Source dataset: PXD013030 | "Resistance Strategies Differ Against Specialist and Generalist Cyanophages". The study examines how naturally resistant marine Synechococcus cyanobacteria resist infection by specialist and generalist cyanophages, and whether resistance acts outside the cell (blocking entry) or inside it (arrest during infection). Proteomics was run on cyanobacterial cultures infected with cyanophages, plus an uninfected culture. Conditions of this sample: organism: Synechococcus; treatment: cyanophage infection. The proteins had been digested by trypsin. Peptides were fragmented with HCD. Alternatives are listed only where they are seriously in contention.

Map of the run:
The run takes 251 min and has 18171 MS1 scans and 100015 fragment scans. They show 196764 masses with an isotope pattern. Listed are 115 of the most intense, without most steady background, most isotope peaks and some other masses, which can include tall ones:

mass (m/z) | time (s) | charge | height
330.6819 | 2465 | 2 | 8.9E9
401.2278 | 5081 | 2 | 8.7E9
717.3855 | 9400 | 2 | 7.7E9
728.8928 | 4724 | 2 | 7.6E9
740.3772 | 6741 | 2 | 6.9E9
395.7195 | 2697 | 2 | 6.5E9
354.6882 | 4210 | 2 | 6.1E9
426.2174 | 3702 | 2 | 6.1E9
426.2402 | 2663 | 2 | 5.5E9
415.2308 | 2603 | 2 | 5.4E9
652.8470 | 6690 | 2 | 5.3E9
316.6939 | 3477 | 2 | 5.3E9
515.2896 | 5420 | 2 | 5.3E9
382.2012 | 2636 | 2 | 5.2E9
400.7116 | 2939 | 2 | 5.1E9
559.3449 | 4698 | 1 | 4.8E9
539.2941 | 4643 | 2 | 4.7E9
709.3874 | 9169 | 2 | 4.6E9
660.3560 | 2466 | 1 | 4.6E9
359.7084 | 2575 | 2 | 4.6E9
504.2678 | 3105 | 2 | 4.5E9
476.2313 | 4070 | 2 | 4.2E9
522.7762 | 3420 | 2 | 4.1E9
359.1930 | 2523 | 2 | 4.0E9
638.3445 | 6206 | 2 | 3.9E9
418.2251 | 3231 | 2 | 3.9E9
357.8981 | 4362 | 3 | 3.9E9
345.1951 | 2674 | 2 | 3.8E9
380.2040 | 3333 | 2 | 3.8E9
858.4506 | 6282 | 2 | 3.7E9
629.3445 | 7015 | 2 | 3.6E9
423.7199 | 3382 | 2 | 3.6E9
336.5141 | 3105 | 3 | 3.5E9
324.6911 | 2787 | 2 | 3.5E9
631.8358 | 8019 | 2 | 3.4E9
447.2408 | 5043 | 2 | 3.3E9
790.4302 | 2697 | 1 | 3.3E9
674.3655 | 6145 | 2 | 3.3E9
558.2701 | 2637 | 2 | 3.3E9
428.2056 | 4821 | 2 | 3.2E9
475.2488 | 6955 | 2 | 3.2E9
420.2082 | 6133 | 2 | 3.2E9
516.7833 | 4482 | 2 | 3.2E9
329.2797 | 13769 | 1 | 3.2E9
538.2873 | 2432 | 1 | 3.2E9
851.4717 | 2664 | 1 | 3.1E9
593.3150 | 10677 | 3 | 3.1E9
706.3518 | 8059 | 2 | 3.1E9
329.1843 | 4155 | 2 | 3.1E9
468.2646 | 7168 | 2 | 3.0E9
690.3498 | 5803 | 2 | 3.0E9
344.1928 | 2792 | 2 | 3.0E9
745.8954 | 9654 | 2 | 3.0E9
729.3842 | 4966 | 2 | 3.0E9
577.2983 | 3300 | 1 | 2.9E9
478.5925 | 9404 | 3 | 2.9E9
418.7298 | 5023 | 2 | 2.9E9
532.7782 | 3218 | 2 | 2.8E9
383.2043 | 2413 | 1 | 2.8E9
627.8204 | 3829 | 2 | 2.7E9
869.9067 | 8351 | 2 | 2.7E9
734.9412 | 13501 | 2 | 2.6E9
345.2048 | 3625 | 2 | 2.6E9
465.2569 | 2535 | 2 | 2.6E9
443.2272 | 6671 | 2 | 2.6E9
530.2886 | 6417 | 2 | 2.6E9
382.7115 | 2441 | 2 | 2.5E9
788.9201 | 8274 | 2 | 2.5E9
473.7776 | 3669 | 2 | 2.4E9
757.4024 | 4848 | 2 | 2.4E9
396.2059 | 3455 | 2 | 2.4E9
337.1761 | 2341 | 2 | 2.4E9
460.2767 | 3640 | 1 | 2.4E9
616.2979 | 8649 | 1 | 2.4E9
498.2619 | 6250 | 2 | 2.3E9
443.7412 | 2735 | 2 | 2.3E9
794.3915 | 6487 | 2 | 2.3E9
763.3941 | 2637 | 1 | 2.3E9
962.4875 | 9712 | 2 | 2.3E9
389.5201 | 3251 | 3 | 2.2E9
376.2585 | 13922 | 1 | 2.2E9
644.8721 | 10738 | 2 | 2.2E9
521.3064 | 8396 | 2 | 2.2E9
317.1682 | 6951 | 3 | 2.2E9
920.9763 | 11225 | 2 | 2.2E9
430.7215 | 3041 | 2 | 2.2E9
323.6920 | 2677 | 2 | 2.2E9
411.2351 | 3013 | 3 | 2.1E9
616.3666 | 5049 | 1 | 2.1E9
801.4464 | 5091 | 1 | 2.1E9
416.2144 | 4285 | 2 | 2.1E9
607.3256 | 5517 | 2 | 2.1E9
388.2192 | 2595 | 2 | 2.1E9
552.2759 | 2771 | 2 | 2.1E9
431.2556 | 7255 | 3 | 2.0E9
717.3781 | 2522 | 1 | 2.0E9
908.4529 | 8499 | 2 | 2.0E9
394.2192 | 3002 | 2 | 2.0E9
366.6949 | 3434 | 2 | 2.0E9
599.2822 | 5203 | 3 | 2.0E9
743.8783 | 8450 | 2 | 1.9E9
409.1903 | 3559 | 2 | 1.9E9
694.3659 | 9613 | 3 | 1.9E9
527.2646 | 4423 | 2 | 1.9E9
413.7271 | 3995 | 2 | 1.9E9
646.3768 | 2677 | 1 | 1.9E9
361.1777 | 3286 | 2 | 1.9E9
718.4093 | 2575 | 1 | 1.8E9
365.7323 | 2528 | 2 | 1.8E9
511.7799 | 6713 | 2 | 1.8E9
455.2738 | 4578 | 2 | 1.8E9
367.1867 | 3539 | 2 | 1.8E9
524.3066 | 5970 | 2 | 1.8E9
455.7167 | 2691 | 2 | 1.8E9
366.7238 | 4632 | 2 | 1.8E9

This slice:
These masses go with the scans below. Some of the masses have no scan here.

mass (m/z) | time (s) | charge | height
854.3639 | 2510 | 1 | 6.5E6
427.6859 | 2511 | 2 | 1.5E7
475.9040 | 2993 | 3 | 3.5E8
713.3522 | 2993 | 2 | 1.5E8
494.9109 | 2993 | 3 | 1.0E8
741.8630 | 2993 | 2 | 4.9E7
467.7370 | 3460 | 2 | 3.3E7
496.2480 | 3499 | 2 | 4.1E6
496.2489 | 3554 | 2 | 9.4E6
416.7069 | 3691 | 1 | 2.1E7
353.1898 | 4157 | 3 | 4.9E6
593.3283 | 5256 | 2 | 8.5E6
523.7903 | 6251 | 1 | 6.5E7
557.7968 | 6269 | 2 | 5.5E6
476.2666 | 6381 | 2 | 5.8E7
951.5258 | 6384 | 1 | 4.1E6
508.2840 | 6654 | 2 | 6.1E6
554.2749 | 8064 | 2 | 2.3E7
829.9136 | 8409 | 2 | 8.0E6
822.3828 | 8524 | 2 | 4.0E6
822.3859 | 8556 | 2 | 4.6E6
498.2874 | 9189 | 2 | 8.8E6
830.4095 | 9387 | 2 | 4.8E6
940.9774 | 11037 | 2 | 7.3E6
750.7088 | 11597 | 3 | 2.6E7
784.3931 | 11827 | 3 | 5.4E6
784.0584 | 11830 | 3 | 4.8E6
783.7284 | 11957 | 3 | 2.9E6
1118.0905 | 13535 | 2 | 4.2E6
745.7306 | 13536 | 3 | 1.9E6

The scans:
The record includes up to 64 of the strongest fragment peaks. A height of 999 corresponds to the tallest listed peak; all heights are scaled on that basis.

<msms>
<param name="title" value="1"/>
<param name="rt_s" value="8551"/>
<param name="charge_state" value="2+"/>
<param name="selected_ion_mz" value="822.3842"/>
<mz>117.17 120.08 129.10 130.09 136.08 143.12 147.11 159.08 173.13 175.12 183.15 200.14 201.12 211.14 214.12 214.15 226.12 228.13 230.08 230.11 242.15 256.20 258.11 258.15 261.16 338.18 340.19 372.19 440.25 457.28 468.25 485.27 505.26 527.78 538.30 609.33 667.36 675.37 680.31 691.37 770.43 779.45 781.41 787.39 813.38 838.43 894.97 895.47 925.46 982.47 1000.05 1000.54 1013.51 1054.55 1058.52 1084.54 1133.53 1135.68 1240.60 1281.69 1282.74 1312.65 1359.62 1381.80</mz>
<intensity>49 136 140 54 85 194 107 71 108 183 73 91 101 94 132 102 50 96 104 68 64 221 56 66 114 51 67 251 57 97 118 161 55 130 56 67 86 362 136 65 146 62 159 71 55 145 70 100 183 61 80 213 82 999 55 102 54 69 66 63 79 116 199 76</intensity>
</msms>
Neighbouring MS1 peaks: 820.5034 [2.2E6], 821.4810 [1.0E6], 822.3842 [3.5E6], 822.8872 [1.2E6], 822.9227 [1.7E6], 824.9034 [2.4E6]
Peak assignments: 175.12 (y1 +R); 338.18 (y2 +Y); 538.30 (y4 +TV); 609.33 (y5 +A); 1013.51 (y9); 1084.54 (y10 +A); 201.12 (b2 +SL); 173.13 (a2); 813.38 (p-H2O^2); 136.08 (imm(Y))
Proposed peptide: SLDDEASM[+15.9949]GLATVYR
Match confidence: 0.90

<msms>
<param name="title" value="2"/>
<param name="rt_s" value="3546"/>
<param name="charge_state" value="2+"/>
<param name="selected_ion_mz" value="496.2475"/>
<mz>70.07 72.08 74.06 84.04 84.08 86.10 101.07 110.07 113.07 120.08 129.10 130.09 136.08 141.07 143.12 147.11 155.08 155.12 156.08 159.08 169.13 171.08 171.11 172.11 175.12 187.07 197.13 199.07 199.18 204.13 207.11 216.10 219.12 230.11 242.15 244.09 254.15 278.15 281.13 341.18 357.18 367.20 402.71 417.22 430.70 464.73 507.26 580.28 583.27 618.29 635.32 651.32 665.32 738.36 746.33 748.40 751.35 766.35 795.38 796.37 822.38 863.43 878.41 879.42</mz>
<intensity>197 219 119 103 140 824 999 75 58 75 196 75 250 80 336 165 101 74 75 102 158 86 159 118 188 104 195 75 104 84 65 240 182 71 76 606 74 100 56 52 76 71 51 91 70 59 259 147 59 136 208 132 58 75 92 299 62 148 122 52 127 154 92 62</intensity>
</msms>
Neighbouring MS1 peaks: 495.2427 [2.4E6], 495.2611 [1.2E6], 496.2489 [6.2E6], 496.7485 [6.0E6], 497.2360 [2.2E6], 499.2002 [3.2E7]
Peak assignments: 147.11 (y1 +K); 278.15 (y2 +M); 507.26 (y4 +TQ); 635.32 (y5 +Q); 748.40 (y6 +L); 863.43 (y7 +D); 244.09 (b2 +[+57.0215]-AD); 357.18 (b3 +L); 129.10 (y1-H2O); 130.09 (y1-NH3); 618.29 (y5-NH3); 101.07 (a1); 216.10 (a2); 230.11 (internal QT); 242.15 (internal LQ); 74.06 (imm(T)); 84.04 (imm(Q-NH3)); 84.08 (imm(K-NH3)); 86.10 (imm(L/I))
Proposed peptide: [+57.0215]-ADLQTQMK
Match confidence: 0.85

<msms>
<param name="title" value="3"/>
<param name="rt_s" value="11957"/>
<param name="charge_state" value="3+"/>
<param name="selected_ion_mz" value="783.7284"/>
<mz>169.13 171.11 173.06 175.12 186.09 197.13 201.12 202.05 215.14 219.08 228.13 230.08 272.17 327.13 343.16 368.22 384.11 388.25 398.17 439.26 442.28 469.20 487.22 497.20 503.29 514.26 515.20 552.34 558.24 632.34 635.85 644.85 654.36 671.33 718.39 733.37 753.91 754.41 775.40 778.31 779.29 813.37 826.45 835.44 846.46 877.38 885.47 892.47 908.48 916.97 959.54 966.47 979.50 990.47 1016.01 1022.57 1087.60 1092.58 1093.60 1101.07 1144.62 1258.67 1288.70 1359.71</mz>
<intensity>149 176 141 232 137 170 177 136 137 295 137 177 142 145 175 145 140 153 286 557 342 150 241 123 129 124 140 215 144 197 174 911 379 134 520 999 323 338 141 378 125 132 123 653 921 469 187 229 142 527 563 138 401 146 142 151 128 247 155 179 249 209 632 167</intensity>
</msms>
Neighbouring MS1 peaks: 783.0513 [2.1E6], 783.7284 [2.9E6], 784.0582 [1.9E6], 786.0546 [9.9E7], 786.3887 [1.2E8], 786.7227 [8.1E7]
Peak assignments: 388.25 (y4); 503.29 (y5 +D); 632.34 (y6 +E); 733.37 (y7 +T); 846.46 (y8 +I); 959.54 (y9 +L); 1087.60 (y10 +Q); 1144.62 (y11 +G); 1258.67 (y12 +N); 1359.71 (y13 +T); 219.08 (b2 +AM[+15.9949]); 778.31 (b7); 877.38 (b8 +V); 990.47 (b9 +L)
Proposed peptide: AM[+15.9949]LEDMAVLTNGQLITEDAGLK
Match confidence: 0.95
Apparently also in the isolation window: GDDGGLYYAFPVLSHTPDGLPR [z=3] - 173.06 (b2); 175.12 (y1); 272.17 (y2); 442.28 (y4); 654.36 (y6); 892.47 (y8); 979.50 (y9); 1092.58 (y10); 1288.70 (y12)

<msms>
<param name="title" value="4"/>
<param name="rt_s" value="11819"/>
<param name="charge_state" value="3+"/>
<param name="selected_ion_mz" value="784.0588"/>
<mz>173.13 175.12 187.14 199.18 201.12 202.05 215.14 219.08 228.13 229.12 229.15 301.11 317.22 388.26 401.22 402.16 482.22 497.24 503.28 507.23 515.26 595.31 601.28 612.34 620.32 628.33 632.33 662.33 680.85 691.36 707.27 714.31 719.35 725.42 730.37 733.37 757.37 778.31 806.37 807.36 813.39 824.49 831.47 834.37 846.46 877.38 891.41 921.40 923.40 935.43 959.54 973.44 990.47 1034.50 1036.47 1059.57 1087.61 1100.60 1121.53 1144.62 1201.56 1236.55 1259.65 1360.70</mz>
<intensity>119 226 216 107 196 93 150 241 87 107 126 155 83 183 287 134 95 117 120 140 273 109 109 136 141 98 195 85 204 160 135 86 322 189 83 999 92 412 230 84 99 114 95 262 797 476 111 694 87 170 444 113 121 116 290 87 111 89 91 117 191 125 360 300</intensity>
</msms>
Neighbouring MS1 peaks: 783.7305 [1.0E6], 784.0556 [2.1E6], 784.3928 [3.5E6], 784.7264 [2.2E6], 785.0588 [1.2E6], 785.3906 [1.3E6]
Compared with scan 3, this peptide measures about 0.99 Da heavier. The peaks in common include scan 3's y4, y5, y6, y7, y8, y9, y10 and y11. Moved by the same mass: scan 3's y12 to 1259.65, y13 to 1360.70.
Peak assignments: 317.22 (y3 +GLK); 388.26 (y4 +A); 503.28 (y5 +D); 632.33 (y6 +E); 733.37 (y7 +T); 846.46 (y8 +I); 959.54 (y9 +L); 1087.61 (y10 +Q); 1144.62 (y11 +G); 1259.65 (y12 +N[+0.9840]); 1360.70 (y13 +T); 680.85 (y13^2); 219.08 (b2 +AM[+15.9949]); 707.27 (b6); 778.31 (b7 +A); 877.38 (b8 +V); 990.47 (b9 +L); 714.31 (b7-CH4SO); 813.39 (b8-CH4SO); 187.14 (internal LT-CO); 215.14 (internal LT); 301.11 (internal N[+0.9840]GQ); 402.16 (internal TN[+0.9840]GQ)
Proposed peptide: AM[+15.9949]LEDMAVLTN[+0.9840]GQLITEDAGLK
Match confidence: 0.98

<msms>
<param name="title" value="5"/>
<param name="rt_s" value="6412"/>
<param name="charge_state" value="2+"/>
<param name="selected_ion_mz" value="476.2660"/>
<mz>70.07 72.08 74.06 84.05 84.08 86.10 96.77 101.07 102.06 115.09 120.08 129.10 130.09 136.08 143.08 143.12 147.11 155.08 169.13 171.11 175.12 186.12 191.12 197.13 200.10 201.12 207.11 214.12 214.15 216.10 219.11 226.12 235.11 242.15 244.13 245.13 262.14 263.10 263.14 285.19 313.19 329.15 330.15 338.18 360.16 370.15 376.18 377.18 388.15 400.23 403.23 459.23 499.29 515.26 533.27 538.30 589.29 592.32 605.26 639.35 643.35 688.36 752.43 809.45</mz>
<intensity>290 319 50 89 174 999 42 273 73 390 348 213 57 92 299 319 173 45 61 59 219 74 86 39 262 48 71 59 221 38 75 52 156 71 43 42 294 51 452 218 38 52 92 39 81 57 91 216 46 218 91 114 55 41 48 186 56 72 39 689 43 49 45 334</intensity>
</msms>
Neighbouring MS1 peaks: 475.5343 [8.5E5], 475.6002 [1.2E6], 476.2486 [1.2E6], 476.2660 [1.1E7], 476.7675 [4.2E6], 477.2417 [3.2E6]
Peak assignments: 175.12 (y1 +R); 338.18 (y2 +Y); 538.30 (y4 +SL); 639.35 (y5 +T); 752.43 (y6 +I); 809.45 (y7 +G); 143.08 (b2 +AA); 200.10 (b3 +G); 313.19 (b4 +I); 115.09 (a2); 285.19 (a4); 242.15 (internal AGI); 74.06 (imm(T)); 86.10 (imm(L/I)); 136.08 (imm(Y))
Proposed peptide: AAGITSLYR
Match confidence: 0.99

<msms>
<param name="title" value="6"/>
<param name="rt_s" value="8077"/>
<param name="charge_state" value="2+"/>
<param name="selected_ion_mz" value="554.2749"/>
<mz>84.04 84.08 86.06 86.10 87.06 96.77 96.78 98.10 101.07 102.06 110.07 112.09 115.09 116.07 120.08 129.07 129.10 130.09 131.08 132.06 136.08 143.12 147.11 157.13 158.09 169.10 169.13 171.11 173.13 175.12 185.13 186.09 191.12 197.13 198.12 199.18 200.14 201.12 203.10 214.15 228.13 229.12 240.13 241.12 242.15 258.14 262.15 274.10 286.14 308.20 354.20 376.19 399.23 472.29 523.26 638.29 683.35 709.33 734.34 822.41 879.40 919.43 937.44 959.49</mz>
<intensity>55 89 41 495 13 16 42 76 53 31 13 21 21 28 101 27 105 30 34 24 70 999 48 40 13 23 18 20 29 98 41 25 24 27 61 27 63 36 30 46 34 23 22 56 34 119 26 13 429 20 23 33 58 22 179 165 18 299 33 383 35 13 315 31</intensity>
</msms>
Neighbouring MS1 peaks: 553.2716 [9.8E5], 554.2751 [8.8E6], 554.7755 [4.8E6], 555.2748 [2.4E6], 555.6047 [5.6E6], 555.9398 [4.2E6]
Peak assignments: 175.12 (y1 +R); 262.15 (y2 +S); 376.19 (y3 +N); 523.26 (y4 +F); 638.29 (y5 +D); 709.33 (y6 +A); 822.41 (y7 +L); 937.44 (y8 +D); 171.11 (b1 +[+57.0215]-I); 286.14 (b2 +D); 399.23 (b3 +L); 158.09 (y1-NH3); 919.43 (y8-H2O); 143.12 (a1); 258.14 (a2); 157.13 (internal LA-CO); 185.13 (internal LA); 201.12 (internal DL-CO); 229.12 (internal DL); 86.10 (imm(L/I)); 87.06 (imm(N)); 112.09 (imm(R-NH3)); 120.08 (imm(F))
Proposed peptide: [+57.0215]-IDLADFNSR
Match confidence: 0.85

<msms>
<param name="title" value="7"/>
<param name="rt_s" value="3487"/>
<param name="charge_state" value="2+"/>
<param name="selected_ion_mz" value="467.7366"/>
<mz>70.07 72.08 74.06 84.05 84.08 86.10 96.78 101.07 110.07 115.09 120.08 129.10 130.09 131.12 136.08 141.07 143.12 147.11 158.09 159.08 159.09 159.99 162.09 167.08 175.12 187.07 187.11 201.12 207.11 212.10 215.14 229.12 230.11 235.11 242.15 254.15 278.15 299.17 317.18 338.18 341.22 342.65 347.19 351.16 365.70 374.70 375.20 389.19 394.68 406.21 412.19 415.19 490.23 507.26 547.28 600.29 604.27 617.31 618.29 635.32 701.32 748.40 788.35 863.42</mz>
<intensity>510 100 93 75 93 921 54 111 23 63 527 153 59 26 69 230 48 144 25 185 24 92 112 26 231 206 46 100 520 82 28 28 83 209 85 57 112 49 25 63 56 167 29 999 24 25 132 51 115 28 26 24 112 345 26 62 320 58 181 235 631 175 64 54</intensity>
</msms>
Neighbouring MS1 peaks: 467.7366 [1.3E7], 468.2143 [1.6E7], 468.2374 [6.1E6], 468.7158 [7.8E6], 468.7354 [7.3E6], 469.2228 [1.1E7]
Compared with scan 2, this peptide measures about 57.02 Da lighter. The peaks in common include scan 2's y1, y2, y4, y5, y6 and y7. Moved by the same mass: scan 2's b2 to 187.07.
Peak assignments: 147.11 (y1 +K); 278.15 (y2 +M); 406.21 (y3 +Q); 507.26 (y4 +T); 635.32 (y5 +Q); 748.40 (y6 +L); 374.70 (y6^2); 863.42 (y7 +D); 187.07 (b2 +AD); 788.35 (b7); 129.10 (y1-H2O); 130.09 (y1-NH3); 389.19 (y3-NH3); 490.23 (y4-NH3); 617.31 (y5-H2O); 618.29 (y5-NH3); 365.70 (y6-H2O^2); 159.08 (a2); 74.06 (imm(T)); 84.05 (imm(Q-NH3)); 84.08 (imm(K-NH3)); 86.10 (imm(L/I)); 101.07 (imm(Q))
Proposed peptide: ADLQTQMK
Match confidence: 0.99

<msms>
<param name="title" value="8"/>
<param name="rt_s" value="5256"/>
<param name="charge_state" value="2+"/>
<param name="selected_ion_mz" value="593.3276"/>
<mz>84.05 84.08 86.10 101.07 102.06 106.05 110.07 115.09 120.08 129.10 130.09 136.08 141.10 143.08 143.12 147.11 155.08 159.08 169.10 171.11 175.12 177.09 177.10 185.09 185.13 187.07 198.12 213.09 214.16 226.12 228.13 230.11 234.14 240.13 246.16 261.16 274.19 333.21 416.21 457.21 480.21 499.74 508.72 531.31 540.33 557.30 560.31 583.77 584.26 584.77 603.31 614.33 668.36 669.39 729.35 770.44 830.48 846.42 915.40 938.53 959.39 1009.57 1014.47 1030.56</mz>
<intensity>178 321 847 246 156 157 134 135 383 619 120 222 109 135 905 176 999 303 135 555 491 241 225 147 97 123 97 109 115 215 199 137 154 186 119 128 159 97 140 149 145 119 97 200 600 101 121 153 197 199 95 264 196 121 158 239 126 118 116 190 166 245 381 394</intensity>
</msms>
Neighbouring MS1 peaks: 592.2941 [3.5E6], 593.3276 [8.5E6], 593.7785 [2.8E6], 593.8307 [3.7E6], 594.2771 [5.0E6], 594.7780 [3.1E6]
Peak assignments: 106.05 (y1 +S); 177.09 (y2 +A); 416.21 (y5 +PAA); 770.44 (b7); 938.53 (b9 +PA); 1009.57 (b10 +A); 159.08 (y2-H2O); 230.11 (y3-H2O); 240.13 (b2-H2O); 84.05 (imm(E-H2O)); 84.08 (imm(K-NH3)); 86.10 (imm(L/I)); 101.07 (imm(Q)); 102.06 (imm(E))
Proposed peptide: KEIGLQTPAAAS
Match confidence: 0.90

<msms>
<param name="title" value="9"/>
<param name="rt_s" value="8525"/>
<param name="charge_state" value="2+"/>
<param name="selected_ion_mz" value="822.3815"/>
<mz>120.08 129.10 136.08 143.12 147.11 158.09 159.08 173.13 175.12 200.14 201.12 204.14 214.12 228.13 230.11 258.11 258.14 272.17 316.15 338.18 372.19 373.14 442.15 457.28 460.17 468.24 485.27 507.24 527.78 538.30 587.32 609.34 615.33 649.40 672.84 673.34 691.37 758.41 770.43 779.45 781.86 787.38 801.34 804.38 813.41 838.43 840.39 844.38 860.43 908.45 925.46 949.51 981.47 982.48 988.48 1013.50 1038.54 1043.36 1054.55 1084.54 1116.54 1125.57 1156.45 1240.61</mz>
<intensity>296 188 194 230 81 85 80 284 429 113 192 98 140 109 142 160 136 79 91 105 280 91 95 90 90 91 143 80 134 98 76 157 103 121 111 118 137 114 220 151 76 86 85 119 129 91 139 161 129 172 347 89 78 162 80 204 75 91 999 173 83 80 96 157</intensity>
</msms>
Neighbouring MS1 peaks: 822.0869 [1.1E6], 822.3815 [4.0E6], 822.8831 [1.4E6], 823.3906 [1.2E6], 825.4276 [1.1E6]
Same precursor as scan 1 and at about the same time. Recurring here: scan 1's b2, y1, y2, y4, y5, y9 and y10.
Peak assignments: 175.12 (y1 +R); 338.18 (y2 +Y); 538.30 (y4 +TV); 609.34 (y5 +A); 779.45 (y7 +GL); 1013.50 (y9 +SM[+15.9949]); 1084.54 (y10 +A); 201.12 (b2 +SL); 316.15 (b3 +D); 158.09 (y1-NH3); 908.45 (y8-H2O); 949.51 (y9-CH4SO); 173.13 (a2); 136.08 (imm(Y))
Proposed peptide: SLDDEASM[+15.9949]GLATVYR
Match confidence: 0.99

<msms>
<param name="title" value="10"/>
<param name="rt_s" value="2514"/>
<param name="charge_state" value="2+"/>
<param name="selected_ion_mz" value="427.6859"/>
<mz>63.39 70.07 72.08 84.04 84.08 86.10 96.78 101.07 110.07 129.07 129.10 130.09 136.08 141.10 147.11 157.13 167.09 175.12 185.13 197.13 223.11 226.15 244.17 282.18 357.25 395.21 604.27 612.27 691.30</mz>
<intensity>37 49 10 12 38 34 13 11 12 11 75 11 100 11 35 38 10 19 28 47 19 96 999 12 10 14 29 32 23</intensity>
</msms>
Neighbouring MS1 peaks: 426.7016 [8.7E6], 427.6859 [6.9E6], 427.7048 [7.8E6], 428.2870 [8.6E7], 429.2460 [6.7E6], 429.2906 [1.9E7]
Peak assignments: 175.12 (y1 +R); 604.27 (y5); 691.30 (y6 +S); 223.11 (a2); 84.04 (imm(E-H2O)); 101.07 (imm(Q)); 136.08 (imm(Y))
Proposed peptide: YSDEQGR
Match confidence: 0.90

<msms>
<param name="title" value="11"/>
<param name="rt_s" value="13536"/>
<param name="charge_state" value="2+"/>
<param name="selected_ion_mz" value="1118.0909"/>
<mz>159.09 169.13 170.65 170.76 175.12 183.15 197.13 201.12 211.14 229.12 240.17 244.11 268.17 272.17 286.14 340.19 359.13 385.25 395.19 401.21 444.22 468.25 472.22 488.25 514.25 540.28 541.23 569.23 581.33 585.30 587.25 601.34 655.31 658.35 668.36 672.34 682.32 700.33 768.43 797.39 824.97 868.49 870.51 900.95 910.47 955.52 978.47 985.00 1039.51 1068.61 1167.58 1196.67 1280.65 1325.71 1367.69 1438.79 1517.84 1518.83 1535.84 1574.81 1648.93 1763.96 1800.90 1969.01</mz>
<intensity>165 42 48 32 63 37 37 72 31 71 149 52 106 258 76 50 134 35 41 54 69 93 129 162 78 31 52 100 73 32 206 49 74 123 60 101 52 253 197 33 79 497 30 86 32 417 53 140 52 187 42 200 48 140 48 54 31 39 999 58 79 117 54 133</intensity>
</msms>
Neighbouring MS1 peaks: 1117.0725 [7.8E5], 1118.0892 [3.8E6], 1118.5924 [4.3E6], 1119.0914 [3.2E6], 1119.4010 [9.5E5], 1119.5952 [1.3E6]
Peak assignments: 175.12 (y1 +R); 272.17 (y2 +P); 401.21 (y3 +E); 488.25 (y4 +S); 601.34 (y5 +L); 658.35 (y6 +G); 868.49 (y8 +PL); 955.52 (y9 +S); 1068.61 (y10 +L); 1196.67 (y11 +Q); 1325.71 (y12 +E); 1438.79 (y13 +L); 1535.84 (y14 +P); 768.43 (y14^2); 1648.93 (y15 +L); 824.97 (y15^2); 1763.96 (y16 +D); 229.12 (b2 +DL); 286.14 (b3 +G); 472.22 (b4 +W); 587.25 (b5 +D); 700.33 (b6 +L); 797.39 (b7 +P); 910.47 (b8 +L); 1039.51 (b9 +E); 1167.58 (b10 +Q); 1280.65 (b11 +L); 1367.69 (b12 +S); 1517.84 (y14-H2O); 1518.83 (y14-NH3); 569.23 (b5-H2O); 682.32 (b6-H2O); 201.12 (a2); 444.22 (a4); 672.34 (a6); 183.15 (internal LP-CO); 211.14 (internal LP); 244.11 (internal GW); 268.17 (internal PLG); 340.19 (internal PLE); 359.13 (internal GWD); 468.25 (internal PLEQ); 581.33 (internal PLEQL); 668.36 (internal PLEQLS); 159.09 (imm(W))
Proposed peptide: DLGWDLPLEQLSPLGLSEPR
Match confidence: 0.99

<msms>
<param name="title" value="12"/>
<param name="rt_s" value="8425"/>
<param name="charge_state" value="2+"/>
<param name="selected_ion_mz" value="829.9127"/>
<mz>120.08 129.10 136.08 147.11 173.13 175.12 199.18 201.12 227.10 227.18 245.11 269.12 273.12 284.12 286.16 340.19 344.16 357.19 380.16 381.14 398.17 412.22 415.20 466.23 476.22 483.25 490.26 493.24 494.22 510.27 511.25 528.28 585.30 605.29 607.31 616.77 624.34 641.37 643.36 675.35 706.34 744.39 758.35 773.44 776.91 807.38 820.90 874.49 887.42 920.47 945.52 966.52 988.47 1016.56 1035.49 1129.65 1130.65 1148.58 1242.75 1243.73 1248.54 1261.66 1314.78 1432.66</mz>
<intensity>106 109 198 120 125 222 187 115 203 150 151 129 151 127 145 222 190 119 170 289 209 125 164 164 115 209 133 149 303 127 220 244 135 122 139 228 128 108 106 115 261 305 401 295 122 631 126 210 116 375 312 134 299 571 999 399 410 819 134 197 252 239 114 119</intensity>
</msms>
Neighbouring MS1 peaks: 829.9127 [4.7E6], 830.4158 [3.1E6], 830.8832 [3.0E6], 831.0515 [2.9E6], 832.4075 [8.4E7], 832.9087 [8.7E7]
Peak assignments: 147.11 (y1 +K); 490.26 (y4 +NTQ); 605.29 (y5 +D); 706.34 (y6 +T); 807.38 (y7 +T); 920.47 (y8 +I); 1035.49 (y9 +D); 1148.58 (y10 +L); 1261.66 (y11 +L); 744.39 (y13^2 +PE); 269.12 (b3 +NGP); 398.17 (b4 +E); 511.25 (b5 +L); 624.34 (b6 +L); 129.10 (y1-H2O); 380.16 (b4-H2O); 381.14 (b4-NH3); 493.24 (b5-H2O); 494.22 (b5-NH3); 607.31 (b6-NH3); 483.25 (a5); 820.90 (p-H2O^2); 199.18 (internal LL-CO); 227.10 (internal PE); 227.18 (internal LL); 284.12 (internal GPE); 340.19 (internal PEL); 344.16 (internal NTQ)
Proposed peptide: NGPELLDITTDNTQK
Match confidence: 0.99

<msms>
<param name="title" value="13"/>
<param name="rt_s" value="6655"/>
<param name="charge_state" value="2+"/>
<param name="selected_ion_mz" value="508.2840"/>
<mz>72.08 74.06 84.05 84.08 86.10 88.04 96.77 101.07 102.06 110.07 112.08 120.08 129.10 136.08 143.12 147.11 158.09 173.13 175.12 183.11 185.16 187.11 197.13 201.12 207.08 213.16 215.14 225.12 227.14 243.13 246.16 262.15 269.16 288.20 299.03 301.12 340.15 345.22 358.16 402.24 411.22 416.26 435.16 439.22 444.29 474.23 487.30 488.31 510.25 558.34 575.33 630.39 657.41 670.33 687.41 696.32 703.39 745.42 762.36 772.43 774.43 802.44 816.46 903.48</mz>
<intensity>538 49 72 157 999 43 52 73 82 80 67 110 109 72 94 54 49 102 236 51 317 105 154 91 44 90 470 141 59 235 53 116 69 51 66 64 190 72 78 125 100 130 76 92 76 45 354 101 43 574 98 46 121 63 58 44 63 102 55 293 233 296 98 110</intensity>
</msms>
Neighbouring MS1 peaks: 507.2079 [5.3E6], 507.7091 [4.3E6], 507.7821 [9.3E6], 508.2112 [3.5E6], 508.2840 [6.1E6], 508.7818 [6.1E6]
Peak assignments: 175.12 (y1 +R); 246.16 (y2 +A); 345.22 (y3 +V); 416.26 (y4 +A); 487.30 (y5 +A); 558.34 (y6 +A); 657.41 (y7 +V); 772.43 (y8 +D); 243.13 (b2 +EL); 358.16 (b3 +D); 158.09 (y1-NH3); 225.12 (b2-H2O); 340.15 (b3-H2O); 439.22 (b4-H2O); 510.25 (b5-H2O); 102.06 (a1); 215.14 (a2); 72.08 (imm(V)); 84.05 (imm(E-H2O)); 86.10 (imm(L/I)); 88.04 (imm(D))
Proposed peptide: ELDVAAAVAR isolated at M+1
Match confidence: 0.99

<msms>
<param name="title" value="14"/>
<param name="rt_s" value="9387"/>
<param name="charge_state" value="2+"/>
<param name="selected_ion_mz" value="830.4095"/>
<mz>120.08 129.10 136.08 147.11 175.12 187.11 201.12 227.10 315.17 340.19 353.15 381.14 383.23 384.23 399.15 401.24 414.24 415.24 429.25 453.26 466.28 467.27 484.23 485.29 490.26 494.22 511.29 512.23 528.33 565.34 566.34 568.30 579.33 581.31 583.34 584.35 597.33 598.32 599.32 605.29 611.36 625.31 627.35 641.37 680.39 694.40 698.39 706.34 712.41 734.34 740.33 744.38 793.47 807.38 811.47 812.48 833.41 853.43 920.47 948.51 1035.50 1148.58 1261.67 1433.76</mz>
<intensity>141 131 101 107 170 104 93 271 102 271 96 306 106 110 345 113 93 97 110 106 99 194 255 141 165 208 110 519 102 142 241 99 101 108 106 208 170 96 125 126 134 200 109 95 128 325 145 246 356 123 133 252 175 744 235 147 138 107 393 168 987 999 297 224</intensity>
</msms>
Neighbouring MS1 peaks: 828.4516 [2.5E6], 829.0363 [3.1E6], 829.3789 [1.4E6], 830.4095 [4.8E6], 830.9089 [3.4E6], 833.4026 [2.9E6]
Relative to scan 12, the neutral mass is about 0.99 Da heavier. Shared peaks include that scan's y5, y6, y7, y8, y9, y10, y11 and y13^2. Moved by the same mass: scan 12's b4 to 399.15, b5 to 512.23.
Peak assignments: 147.11 (y1 +K); 490.26 (y4 +NTQ); 605.29 (y5 +D); 706.34 (y6 +T); 807.38 (y7 +T); 920.47 (y8 +I); 1035.50 (y9 +D); 1148.58 (y10 +L); 1261.67 (y11 +L); 744.38 (y13^2 +PE); 399.15 (b4); 512.23 (b5 +L); 625.31 (b6 +L); 853.43 (b8 +DI); 129.10 (y1-H2O); 381.14 (b4-H2O); 494.22 (b5-H2O); 227.10 (internal PE); 340.19 (internal PEL); 568.30 (internal PELLD)
Proposed peptide: N[+0.9840]GPELLDITTDNTQK
Match confidence: 0.99

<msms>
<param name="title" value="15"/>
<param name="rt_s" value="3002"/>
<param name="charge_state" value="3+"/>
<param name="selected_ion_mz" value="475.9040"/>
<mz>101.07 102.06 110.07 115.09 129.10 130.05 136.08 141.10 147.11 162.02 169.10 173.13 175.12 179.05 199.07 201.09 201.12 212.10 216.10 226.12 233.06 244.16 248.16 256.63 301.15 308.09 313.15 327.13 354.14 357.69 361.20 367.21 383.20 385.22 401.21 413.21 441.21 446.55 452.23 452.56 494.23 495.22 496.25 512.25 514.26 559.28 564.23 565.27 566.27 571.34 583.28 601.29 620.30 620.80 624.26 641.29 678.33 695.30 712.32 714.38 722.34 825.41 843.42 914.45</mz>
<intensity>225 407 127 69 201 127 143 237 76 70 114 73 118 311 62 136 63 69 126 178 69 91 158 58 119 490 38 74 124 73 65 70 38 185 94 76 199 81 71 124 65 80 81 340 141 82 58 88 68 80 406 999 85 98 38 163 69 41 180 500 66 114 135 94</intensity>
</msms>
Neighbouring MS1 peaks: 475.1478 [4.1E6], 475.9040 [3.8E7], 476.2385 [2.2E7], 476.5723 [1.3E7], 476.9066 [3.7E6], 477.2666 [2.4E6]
Peak assignments: 147.11 (y1 +K); 248.16 (y2 +T); 385.22 (y3 +H); 514.26 (y4 +E); 601.29 (y5 +S); 301.15 (y5^2); 714.38 (y6 +I); 357.69 (y6^2); 843.42 (y7 +E); 914.45 (y8 +A); 565.27 (y10^2 +SQ); 452.23 (y12^3 +PQ); 169.10 (b2 +AP); 512.25 (b5 +QSQ); 583.28 (b6 +A); 712.32 (b7 +E); 825.41 (b8 +I); 129.10 (y1-H2O); 367.21 (y3-H2O); 496.25 (y4-H2O); 413.21 (y7-H2O^2); 620.30 (y11-H2O^2); 494.23 (b5-H2O); 495.22 (b5-NH3); 695.30 (b7-NH3); 141.10 (a2); 173.13 (internal IS-CO); 201.09 (internal AE); 201.12 (internal IS); 216.10 (internal QS); 226.12 (internal PQ); 313.15 (internal PQS); 354.14 (internal SEH); 441.21 (internal PQSQ); 641.29 (internal PQSQAE); 101.07 (imm(Q)); 102.06 (imm(E)); 110.07 (imm(H)); 620.80 (y11-H2O^2 M+1)
Proposed peptide: APQSQAEISEHTK
Match confidence: 0.99

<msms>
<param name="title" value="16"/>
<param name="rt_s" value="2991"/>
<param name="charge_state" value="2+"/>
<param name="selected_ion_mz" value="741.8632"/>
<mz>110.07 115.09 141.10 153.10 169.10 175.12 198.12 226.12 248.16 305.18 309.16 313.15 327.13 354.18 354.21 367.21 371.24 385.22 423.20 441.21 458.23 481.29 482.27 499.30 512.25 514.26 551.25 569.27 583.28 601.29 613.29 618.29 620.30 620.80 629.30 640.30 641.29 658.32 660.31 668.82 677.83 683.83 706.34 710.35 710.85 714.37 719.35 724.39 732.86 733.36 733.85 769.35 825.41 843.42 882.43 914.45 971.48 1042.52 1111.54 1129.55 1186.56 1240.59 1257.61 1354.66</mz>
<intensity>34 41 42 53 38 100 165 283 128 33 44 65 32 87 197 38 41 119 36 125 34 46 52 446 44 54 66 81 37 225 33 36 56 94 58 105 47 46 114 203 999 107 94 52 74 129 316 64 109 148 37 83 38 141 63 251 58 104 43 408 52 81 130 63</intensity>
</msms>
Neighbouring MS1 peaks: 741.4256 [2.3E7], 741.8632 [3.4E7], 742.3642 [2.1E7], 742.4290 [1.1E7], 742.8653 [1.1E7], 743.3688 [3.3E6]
Relative to scan 15, this peptide measures about 57.02 Da heavier. The peaks in common include that scan's y2, y3, y4, y5, y6, y7 and y8. Shifted by that mass: that scan's b2 to 226.12, b5 to 569.27, b6 to 640.30, b7 to 769.35, b8 to 882.43.
Peak assignments: 248.16 (y2 +TK); 385.22 (y3 +H); 514.26 (y4 +E); 601.29 (y5 +S); 714.37 (y6 +I); 843.42 (y7 +E); 914.45 (y8 +A); 1042.52 (y9 +Q); 1129.55 (y10 +S); 1257.61 (y11 +Q); 629.30 (y11^2); 1354.66 (y12 +P); 677.83 (y12^2); 226.12 (b2 +[+57.0215]-AP); 354.18 (b3 +Q); 441.21 (b4 +S); 569.27 (b5 +Q); 640.30 (b6 +A); 769.35 (b7 +E); 882.43 (b8 +I); 618.29 (b11^2 +SEH); 367.21 (y3-H2O); 583.28 (y5-H2O); 825.41 (y7-H2O); 1111.54 (y10-H2O); 1240.59 (y11-NH3); 620.30 (y11-H2O^2); 620.80 (y11-NH3^2); 668.82 (y12-H2O^2); 423.20 (b4-H2O); 551.25 (b5-H2O); 198.12 (a2); 732.86 (p-H2O^2); 733.36 (p-NH3^2); 313.15 (internal PQS); 512.25 (internal PQSQA); 110.07 (imm(H))
Proposed peptide: [+57.0215]-APQSQAEISEHTK
Match confidence: 0.90

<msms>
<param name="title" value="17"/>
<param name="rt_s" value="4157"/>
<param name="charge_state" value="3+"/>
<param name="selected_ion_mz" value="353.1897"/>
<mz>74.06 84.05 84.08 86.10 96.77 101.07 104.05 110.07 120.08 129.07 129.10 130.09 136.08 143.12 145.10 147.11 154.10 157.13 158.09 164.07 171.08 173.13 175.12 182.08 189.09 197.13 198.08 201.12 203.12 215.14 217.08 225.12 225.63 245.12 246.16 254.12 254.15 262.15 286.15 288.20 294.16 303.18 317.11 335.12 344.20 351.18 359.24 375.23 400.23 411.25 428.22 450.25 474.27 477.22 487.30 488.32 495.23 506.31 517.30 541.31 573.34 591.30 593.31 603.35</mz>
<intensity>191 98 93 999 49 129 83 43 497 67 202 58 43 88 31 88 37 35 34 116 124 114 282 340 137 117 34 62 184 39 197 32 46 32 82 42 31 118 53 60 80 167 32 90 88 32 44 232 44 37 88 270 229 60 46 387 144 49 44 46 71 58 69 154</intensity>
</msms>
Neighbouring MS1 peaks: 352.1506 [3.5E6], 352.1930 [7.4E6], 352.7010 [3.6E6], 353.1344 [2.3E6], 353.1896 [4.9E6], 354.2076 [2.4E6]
Peak assignments: 175.12 (y1 +R); 303.18 (y2 +Q); 450.25 (y3 +F); 225.63 (y3^2); 294.16 (b2 +[+57.0215]-VH); 351.18 (b3 +G); 495.23 (b5 +SG); 158.09 (y1-NH3); 286.15 (y2-NH3); 477.22 (b5-H2O); 129.10 (a1); 84.05 (imm(Q-NH3)); 86.10 (imm(L/I)); 101.07 (imm(Q)); 110.07 (imm(H)); 120.08 (imm(F))
Proposed peptide: [+57.0215]-VHGSGLFQR
Match confidence: 0.60
Lower-ranked matches: VH[+57.0215]GSGLFQR - 0.15
The peaks do not settle the modification site.

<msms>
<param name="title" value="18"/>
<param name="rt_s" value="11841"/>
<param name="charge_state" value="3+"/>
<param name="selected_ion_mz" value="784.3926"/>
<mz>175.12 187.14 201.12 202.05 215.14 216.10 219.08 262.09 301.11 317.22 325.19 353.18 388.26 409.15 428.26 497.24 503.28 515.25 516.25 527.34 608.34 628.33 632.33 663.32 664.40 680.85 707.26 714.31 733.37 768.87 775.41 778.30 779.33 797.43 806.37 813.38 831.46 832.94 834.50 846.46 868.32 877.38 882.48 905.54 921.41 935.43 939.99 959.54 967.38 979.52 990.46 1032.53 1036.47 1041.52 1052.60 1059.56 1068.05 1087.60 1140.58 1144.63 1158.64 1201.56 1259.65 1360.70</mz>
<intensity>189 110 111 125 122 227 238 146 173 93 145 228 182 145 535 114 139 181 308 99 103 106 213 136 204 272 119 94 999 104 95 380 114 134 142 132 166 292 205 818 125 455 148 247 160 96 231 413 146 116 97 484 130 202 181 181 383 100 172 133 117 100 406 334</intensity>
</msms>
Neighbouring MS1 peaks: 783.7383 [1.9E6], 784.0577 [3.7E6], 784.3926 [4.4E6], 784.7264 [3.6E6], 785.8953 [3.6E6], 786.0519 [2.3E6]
Peak assignments: 317.22 (y3 +GLK); 388.26 (y4 +A); 503.28 (y5 +D); 632.33 (y6 +E); 733.37 (y7 +T); 846.46 (y8 +I); 959.54 (y9 +L); 1087.60 (y10 +Q); 1144.63 (y11 +G); 1259.65 (y12 +N[+0.9840]); 1360.70 (y13 +T); 680.85 (y13^2); 219.08 (b2 +AM[+15.9949]); 877.38 (b8); 990.46 (b9 +L); 714.31 (b7-CH4SO); 813.38 (b8-CH4SO); 301.11 (internal N[+0.9840]GQ)
Proposed peptide: AM[+15.9949]LEDMAVLTN[+0.9840]GQLITEDAGLK isolated at M+1
Match confidence: 0.90

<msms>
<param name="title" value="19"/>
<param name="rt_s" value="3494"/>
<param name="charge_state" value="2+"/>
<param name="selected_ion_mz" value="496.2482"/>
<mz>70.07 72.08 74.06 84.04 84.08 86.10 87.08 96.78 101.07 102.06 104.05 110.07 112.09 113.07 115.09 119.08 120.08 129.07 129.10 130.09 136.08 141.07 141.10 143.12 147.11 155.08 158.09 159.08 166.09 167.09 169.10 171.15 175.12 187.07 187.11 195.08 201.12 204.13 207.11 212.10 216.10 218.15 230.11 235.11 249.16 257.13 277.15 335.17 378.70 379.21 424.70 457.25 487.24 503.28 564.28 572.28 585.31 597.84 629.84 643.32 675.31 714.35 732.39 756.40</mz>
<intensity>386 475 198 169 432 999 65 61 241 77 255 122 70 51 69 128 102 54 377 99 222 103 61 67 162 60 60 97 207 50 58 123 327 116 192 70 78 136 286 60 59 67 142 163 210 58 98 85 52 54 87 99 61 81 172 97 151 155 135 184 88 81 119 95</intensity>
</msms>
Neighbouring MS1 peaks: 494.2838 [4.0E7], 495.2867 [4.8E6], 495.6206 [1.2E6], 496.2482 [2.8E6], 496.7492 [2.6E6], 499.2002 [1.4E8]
Compared with scan 7, this peptide measures about 57.02 Da heavier. Shared peaks include scan 7's b2 and y1. Moved by the same mass: scan 7's y2 to 335.17, y4 to 564.28.
Peak assignments: 147.11 (y1 +K); 335.17 (y2 +M[+57.0215]); 564.28 (y4 +TQ); 187.07 (b2 +AD); 129.10 (y1-H2O); 130.09 (y1-NH3); 675.31 (y5-NH3); 159.08 (a2); 487.24 (p-H2O^2); 74.06 (imm(T)); 84.04 (imm(Q-NH3)); 84.08 (imm(K-NH3)); 86.10 (imm(L/I)); 101.07 (imm(Q)); 104.05 (imm(M))
Proposed peptide: ADLQTQM[+57.0215]K
Match confidence: 0.60

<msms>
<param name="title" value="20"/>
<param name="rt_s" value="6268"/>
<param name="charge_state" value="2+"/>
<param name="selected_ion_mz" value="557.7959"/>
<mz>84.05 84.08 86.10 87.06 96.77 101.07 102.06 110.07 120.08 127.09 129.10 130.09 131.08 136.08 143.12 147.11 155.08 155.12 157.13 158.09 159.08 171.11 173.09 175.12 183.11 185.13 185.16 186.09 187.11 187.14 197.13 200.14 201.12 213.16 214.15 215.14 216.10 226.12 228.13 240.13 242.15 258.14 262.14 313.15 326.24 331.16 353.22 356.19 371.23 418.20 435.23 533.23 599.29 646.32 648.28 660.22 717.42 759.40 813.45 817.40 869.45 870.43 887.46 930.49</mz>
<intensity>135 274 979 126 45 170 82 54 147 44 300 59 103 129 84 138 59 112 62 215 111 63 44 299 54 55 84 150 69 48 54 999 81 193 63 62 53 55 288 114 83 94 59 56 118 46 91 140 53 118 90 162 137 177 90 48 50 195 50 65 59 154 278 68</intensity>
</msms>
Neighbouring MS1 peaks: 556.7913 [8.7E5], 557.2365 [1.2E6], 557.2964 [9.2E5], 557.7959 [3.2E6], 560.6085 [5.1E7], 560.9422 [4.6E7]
Peak assignments: 175.12 (y1 +R); 418.20 (y3 +QD); 533.23 (y4 +D); 646.32 (y5 +I); 759.40 (y6 +L); 887.46 (y7 +Q); 228.13 (b2 +[+57.0215]-GI); 356.19 (b3 +Q); 158.09 (y1-NH3); 869.45 (y7-H2O); 870.43 (y7-NH3); 435.23 (y7-H2O^2); 87.06 (a1); 200.14 (a2); 214.15 (internal IQ-CO); 242.15 (internal IQ); 84.05 (imm(Q-NH3)); 86.10 (imm(L/I)); 101.07 (imm(Q))
Proposed peptide: [+57.0215]-GIQLIDQDR
Match confidence: 0.70

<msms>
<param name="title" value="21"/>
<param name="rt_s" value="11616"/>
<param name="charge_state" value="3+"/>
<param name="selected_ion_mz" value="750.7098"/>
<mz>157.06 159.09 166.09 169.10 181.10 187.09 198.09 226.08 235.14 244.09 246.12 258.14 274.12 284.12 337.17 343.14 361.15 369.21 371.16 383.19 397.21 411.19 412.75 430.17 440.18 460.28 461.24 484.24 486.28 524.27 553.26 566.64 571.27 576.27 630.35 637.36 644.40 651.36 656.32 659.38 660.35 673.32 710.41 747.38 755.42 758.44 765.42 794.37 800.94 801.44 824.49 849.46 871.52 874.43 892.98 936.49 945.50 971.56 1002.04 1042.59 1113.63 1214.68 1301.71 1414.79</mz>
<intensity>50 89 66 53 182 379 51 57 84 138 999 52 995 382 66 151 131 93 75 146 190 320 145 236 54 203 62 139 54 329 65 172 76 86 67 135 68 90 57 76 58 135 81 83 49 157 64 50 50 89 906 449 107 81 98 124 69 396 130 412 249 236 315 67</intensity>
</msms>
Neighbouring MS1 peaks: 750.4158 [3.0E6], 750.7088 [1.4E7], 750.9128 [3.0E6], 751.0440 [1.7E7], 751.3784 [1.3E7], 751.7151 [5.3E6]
Peak assignments: 460.28 (y4); 644.40 (y6 +LA); 660.35 (y12^2); 945.50 (y18^2); 274.12 (b2 +SW); 361.15 (b3 +S); 258.14 (y2-H2O); 1301.71 (y12-H2O); 651.36 (y12-H2O^2); 892.98 (y17-H2O^2); 936.49 (y18-H2O^2); 343.14 (b3-H2O); 430.17 (b4-H2O); 246.12 (a2); 284.12 (internal PAD); 371.16 (internal SPAD); 397.21 (internal PADL); 484.24 (internal PADLS); 159.09 (imm(W))
Proposed peptide: SWSSPADLSTAAFPM[+57.0215]LAALEK
Match confidence: 0.25
Lower-ranked matches: SWSSPAD[+57.0215]LSTAAFPMLAALEK - 0.15
The peaks do not settle the modification site.

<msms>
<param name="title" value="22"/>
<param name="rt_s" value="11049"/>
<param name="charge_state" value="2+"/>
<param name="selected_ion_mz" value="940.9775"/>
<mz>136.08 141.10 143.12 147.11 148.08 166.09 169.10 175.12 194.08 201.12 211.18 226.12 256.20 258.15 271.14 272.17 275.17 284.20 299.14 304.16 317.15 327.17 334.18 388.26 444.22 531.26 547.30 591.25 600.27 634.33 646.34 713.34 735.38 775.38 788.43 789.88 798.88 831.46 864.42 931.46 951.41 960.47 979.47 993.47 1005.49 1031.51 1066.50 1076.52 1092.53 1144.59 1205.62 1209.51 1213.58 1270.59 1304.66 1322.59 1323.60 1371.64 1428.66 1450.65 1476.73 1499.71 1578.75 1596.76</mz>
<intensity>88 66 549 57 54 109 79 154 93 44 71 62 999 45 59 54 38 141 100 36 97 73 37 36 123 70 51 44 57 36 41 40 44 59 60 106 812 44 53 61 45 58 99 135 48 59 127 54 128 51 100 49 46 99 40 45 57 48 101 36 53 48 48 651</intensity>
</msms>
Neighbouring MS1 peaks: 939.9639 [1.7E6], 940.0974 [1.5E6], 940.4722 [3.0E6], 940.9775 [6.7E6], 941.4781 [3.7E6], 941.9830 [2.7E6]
Peak assignments: 175.12 (y1 +R); 547.30 (y4 +PFQ); 634.33 (y5 +S); 735.38 (y6 +T); 864.42 (y7 +E); 993.47 (y8 +E); 1092.53 (y9 +V); 1205.62 (y10 +L); 1476.73 (y13 +GDV); 334.18 (b3 +YGL); 444.22 (b5-H2O); 136.08 (imm(Y))
Proposed peptide: YGLAGDVLVEETSPFQR
Match confidence: 0.90

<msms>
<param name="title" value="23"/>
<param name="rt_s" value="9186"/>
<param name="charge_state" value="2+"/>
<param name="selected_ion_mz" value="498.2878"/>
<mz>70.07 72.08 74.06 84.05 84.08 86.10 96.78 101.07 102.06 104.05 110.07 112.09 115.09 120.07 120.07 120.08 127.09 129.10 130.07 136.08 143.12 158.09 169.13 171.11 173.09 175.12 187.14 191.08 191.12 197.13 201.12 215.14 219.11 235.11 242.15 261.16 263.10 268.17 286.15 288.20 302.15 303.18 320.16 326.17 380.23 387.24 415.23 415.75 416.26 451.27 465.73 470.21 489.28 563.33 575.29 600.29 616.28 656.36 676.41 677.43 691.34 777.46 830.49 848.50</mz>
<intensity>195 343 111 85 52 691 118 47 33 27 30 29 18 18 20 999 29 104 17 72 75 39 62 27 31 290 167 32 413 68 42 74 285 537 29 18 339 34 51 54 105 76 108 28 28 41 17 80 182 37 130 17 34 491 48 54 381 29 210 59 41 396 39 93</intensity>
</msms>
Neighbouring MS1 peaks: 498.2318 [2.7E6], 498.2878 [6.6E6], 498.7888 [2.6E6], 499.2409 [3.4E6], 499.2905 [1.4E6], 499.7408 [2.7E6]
Peak assignments: 175.12 (y1 +R); 303.18 (y2 +Q); 416.26 (y3 +L); 563.33 (y4 +F); 676.41 (y5 +L); 777.46 (y6 +T); 848.50 (y7 +A); 219.11 (b2 +FA); 320.16 (b3 +T); 158.09 (y1-NH3); 286.15 (y2-NH3); 380.23 (y6-H2O^2); 830.49 (y7-H2O); 415.75 (y7-H2O^2); 302.15 (b3-H2O); 415.23 (b4-H2O); 191.12 (a2); 489.28 (p-H2O^2); 173.09 (internal AT); 187.14 (internal TL-CO); 197.13 (internal TL-H2O); 215.14 (internal TL); 242.15 (internal LQ); 261.16 (internal LF); 74.06 (imm(T)); 84.05 (imm(Q-NH3)); 86.10 (imm(L/I)); 101.07 (imm(Q)); 112.09 (imm(R-NH3)); 120.08 (imm(F))
Proposed peptide: FATLFLQR
Match confidence: 0.99

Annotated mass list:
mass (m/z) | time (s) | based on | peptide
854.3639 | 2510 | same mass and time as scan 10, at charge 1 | YSDEQGR
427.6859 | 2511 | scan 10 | YSDEQGR
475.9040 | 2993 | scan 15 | APQSQAEISEHTK
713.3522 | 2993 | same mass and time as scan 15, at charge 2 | APQSQAEISEHTK
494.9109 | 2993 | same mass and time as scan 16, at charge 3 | [+57.0215]-APQSQAEISEHTK
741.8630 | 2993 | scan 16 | [+57.0215]-APQSQAEISEHTK
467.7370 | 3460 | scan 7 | ADLQTQMK
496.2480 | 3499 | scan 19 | ADLQTQM[+57.0215]K (uncertain)
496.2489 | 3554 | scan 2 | [+57.0215]-ADLQTQMK
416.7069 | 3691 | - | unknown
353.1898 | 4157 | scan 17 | [+57.0215]-VHGSGLFQR (uncertain)
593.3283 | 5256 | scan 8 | KEIGLQTPAAAS
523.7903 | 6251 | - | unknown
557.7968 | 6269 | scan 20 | [+57.0215]-GIQLIDQDR (uncertain)
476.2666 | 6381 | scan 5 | AAGITSLYR
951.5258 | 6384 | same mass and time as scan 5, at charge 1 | AAGITSLYR
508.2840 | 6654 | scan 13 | ELDVAAAVAR isolated at M+1
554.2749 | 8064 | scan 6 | [+57.0215]-IDLADFNSR
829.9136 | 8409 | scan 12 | NGPELLDITTDNTQK
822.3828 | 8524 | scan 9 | SLDDEASM[+15.9949]GLATVYR
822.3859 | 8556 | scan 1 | SLDDEASM[+15.9949]GLATVYR
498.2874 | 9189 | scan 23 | FATLFLQR
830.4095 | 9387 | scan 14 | N[+0.9840]GPELLDITTDNTQK
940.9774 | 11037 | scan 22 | YGLAGDVLVEETSPFQR
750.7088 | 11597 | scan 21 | SWSSPADLSTAAFPM[+57.0215]LAALEK (only a guess)
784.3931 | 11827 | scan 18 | AM[+15.9949]LEDMAVLTN[+0.9840]GQLITEDAGLK isolated at M+1
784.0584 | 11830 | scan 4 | AM[+15.9949]LEDMAVLTN[+0.9840]GQLITEDAGLK
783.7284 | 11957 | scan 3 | AM[+15.9949]LEDMAVLTNGQLITEDAGLK
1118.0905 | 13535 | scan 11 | DLGWDLPLEQLSPLGLSEPR
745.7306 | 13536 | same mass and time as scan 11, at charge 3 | DLGWDLPLEQLSPLGLSEPR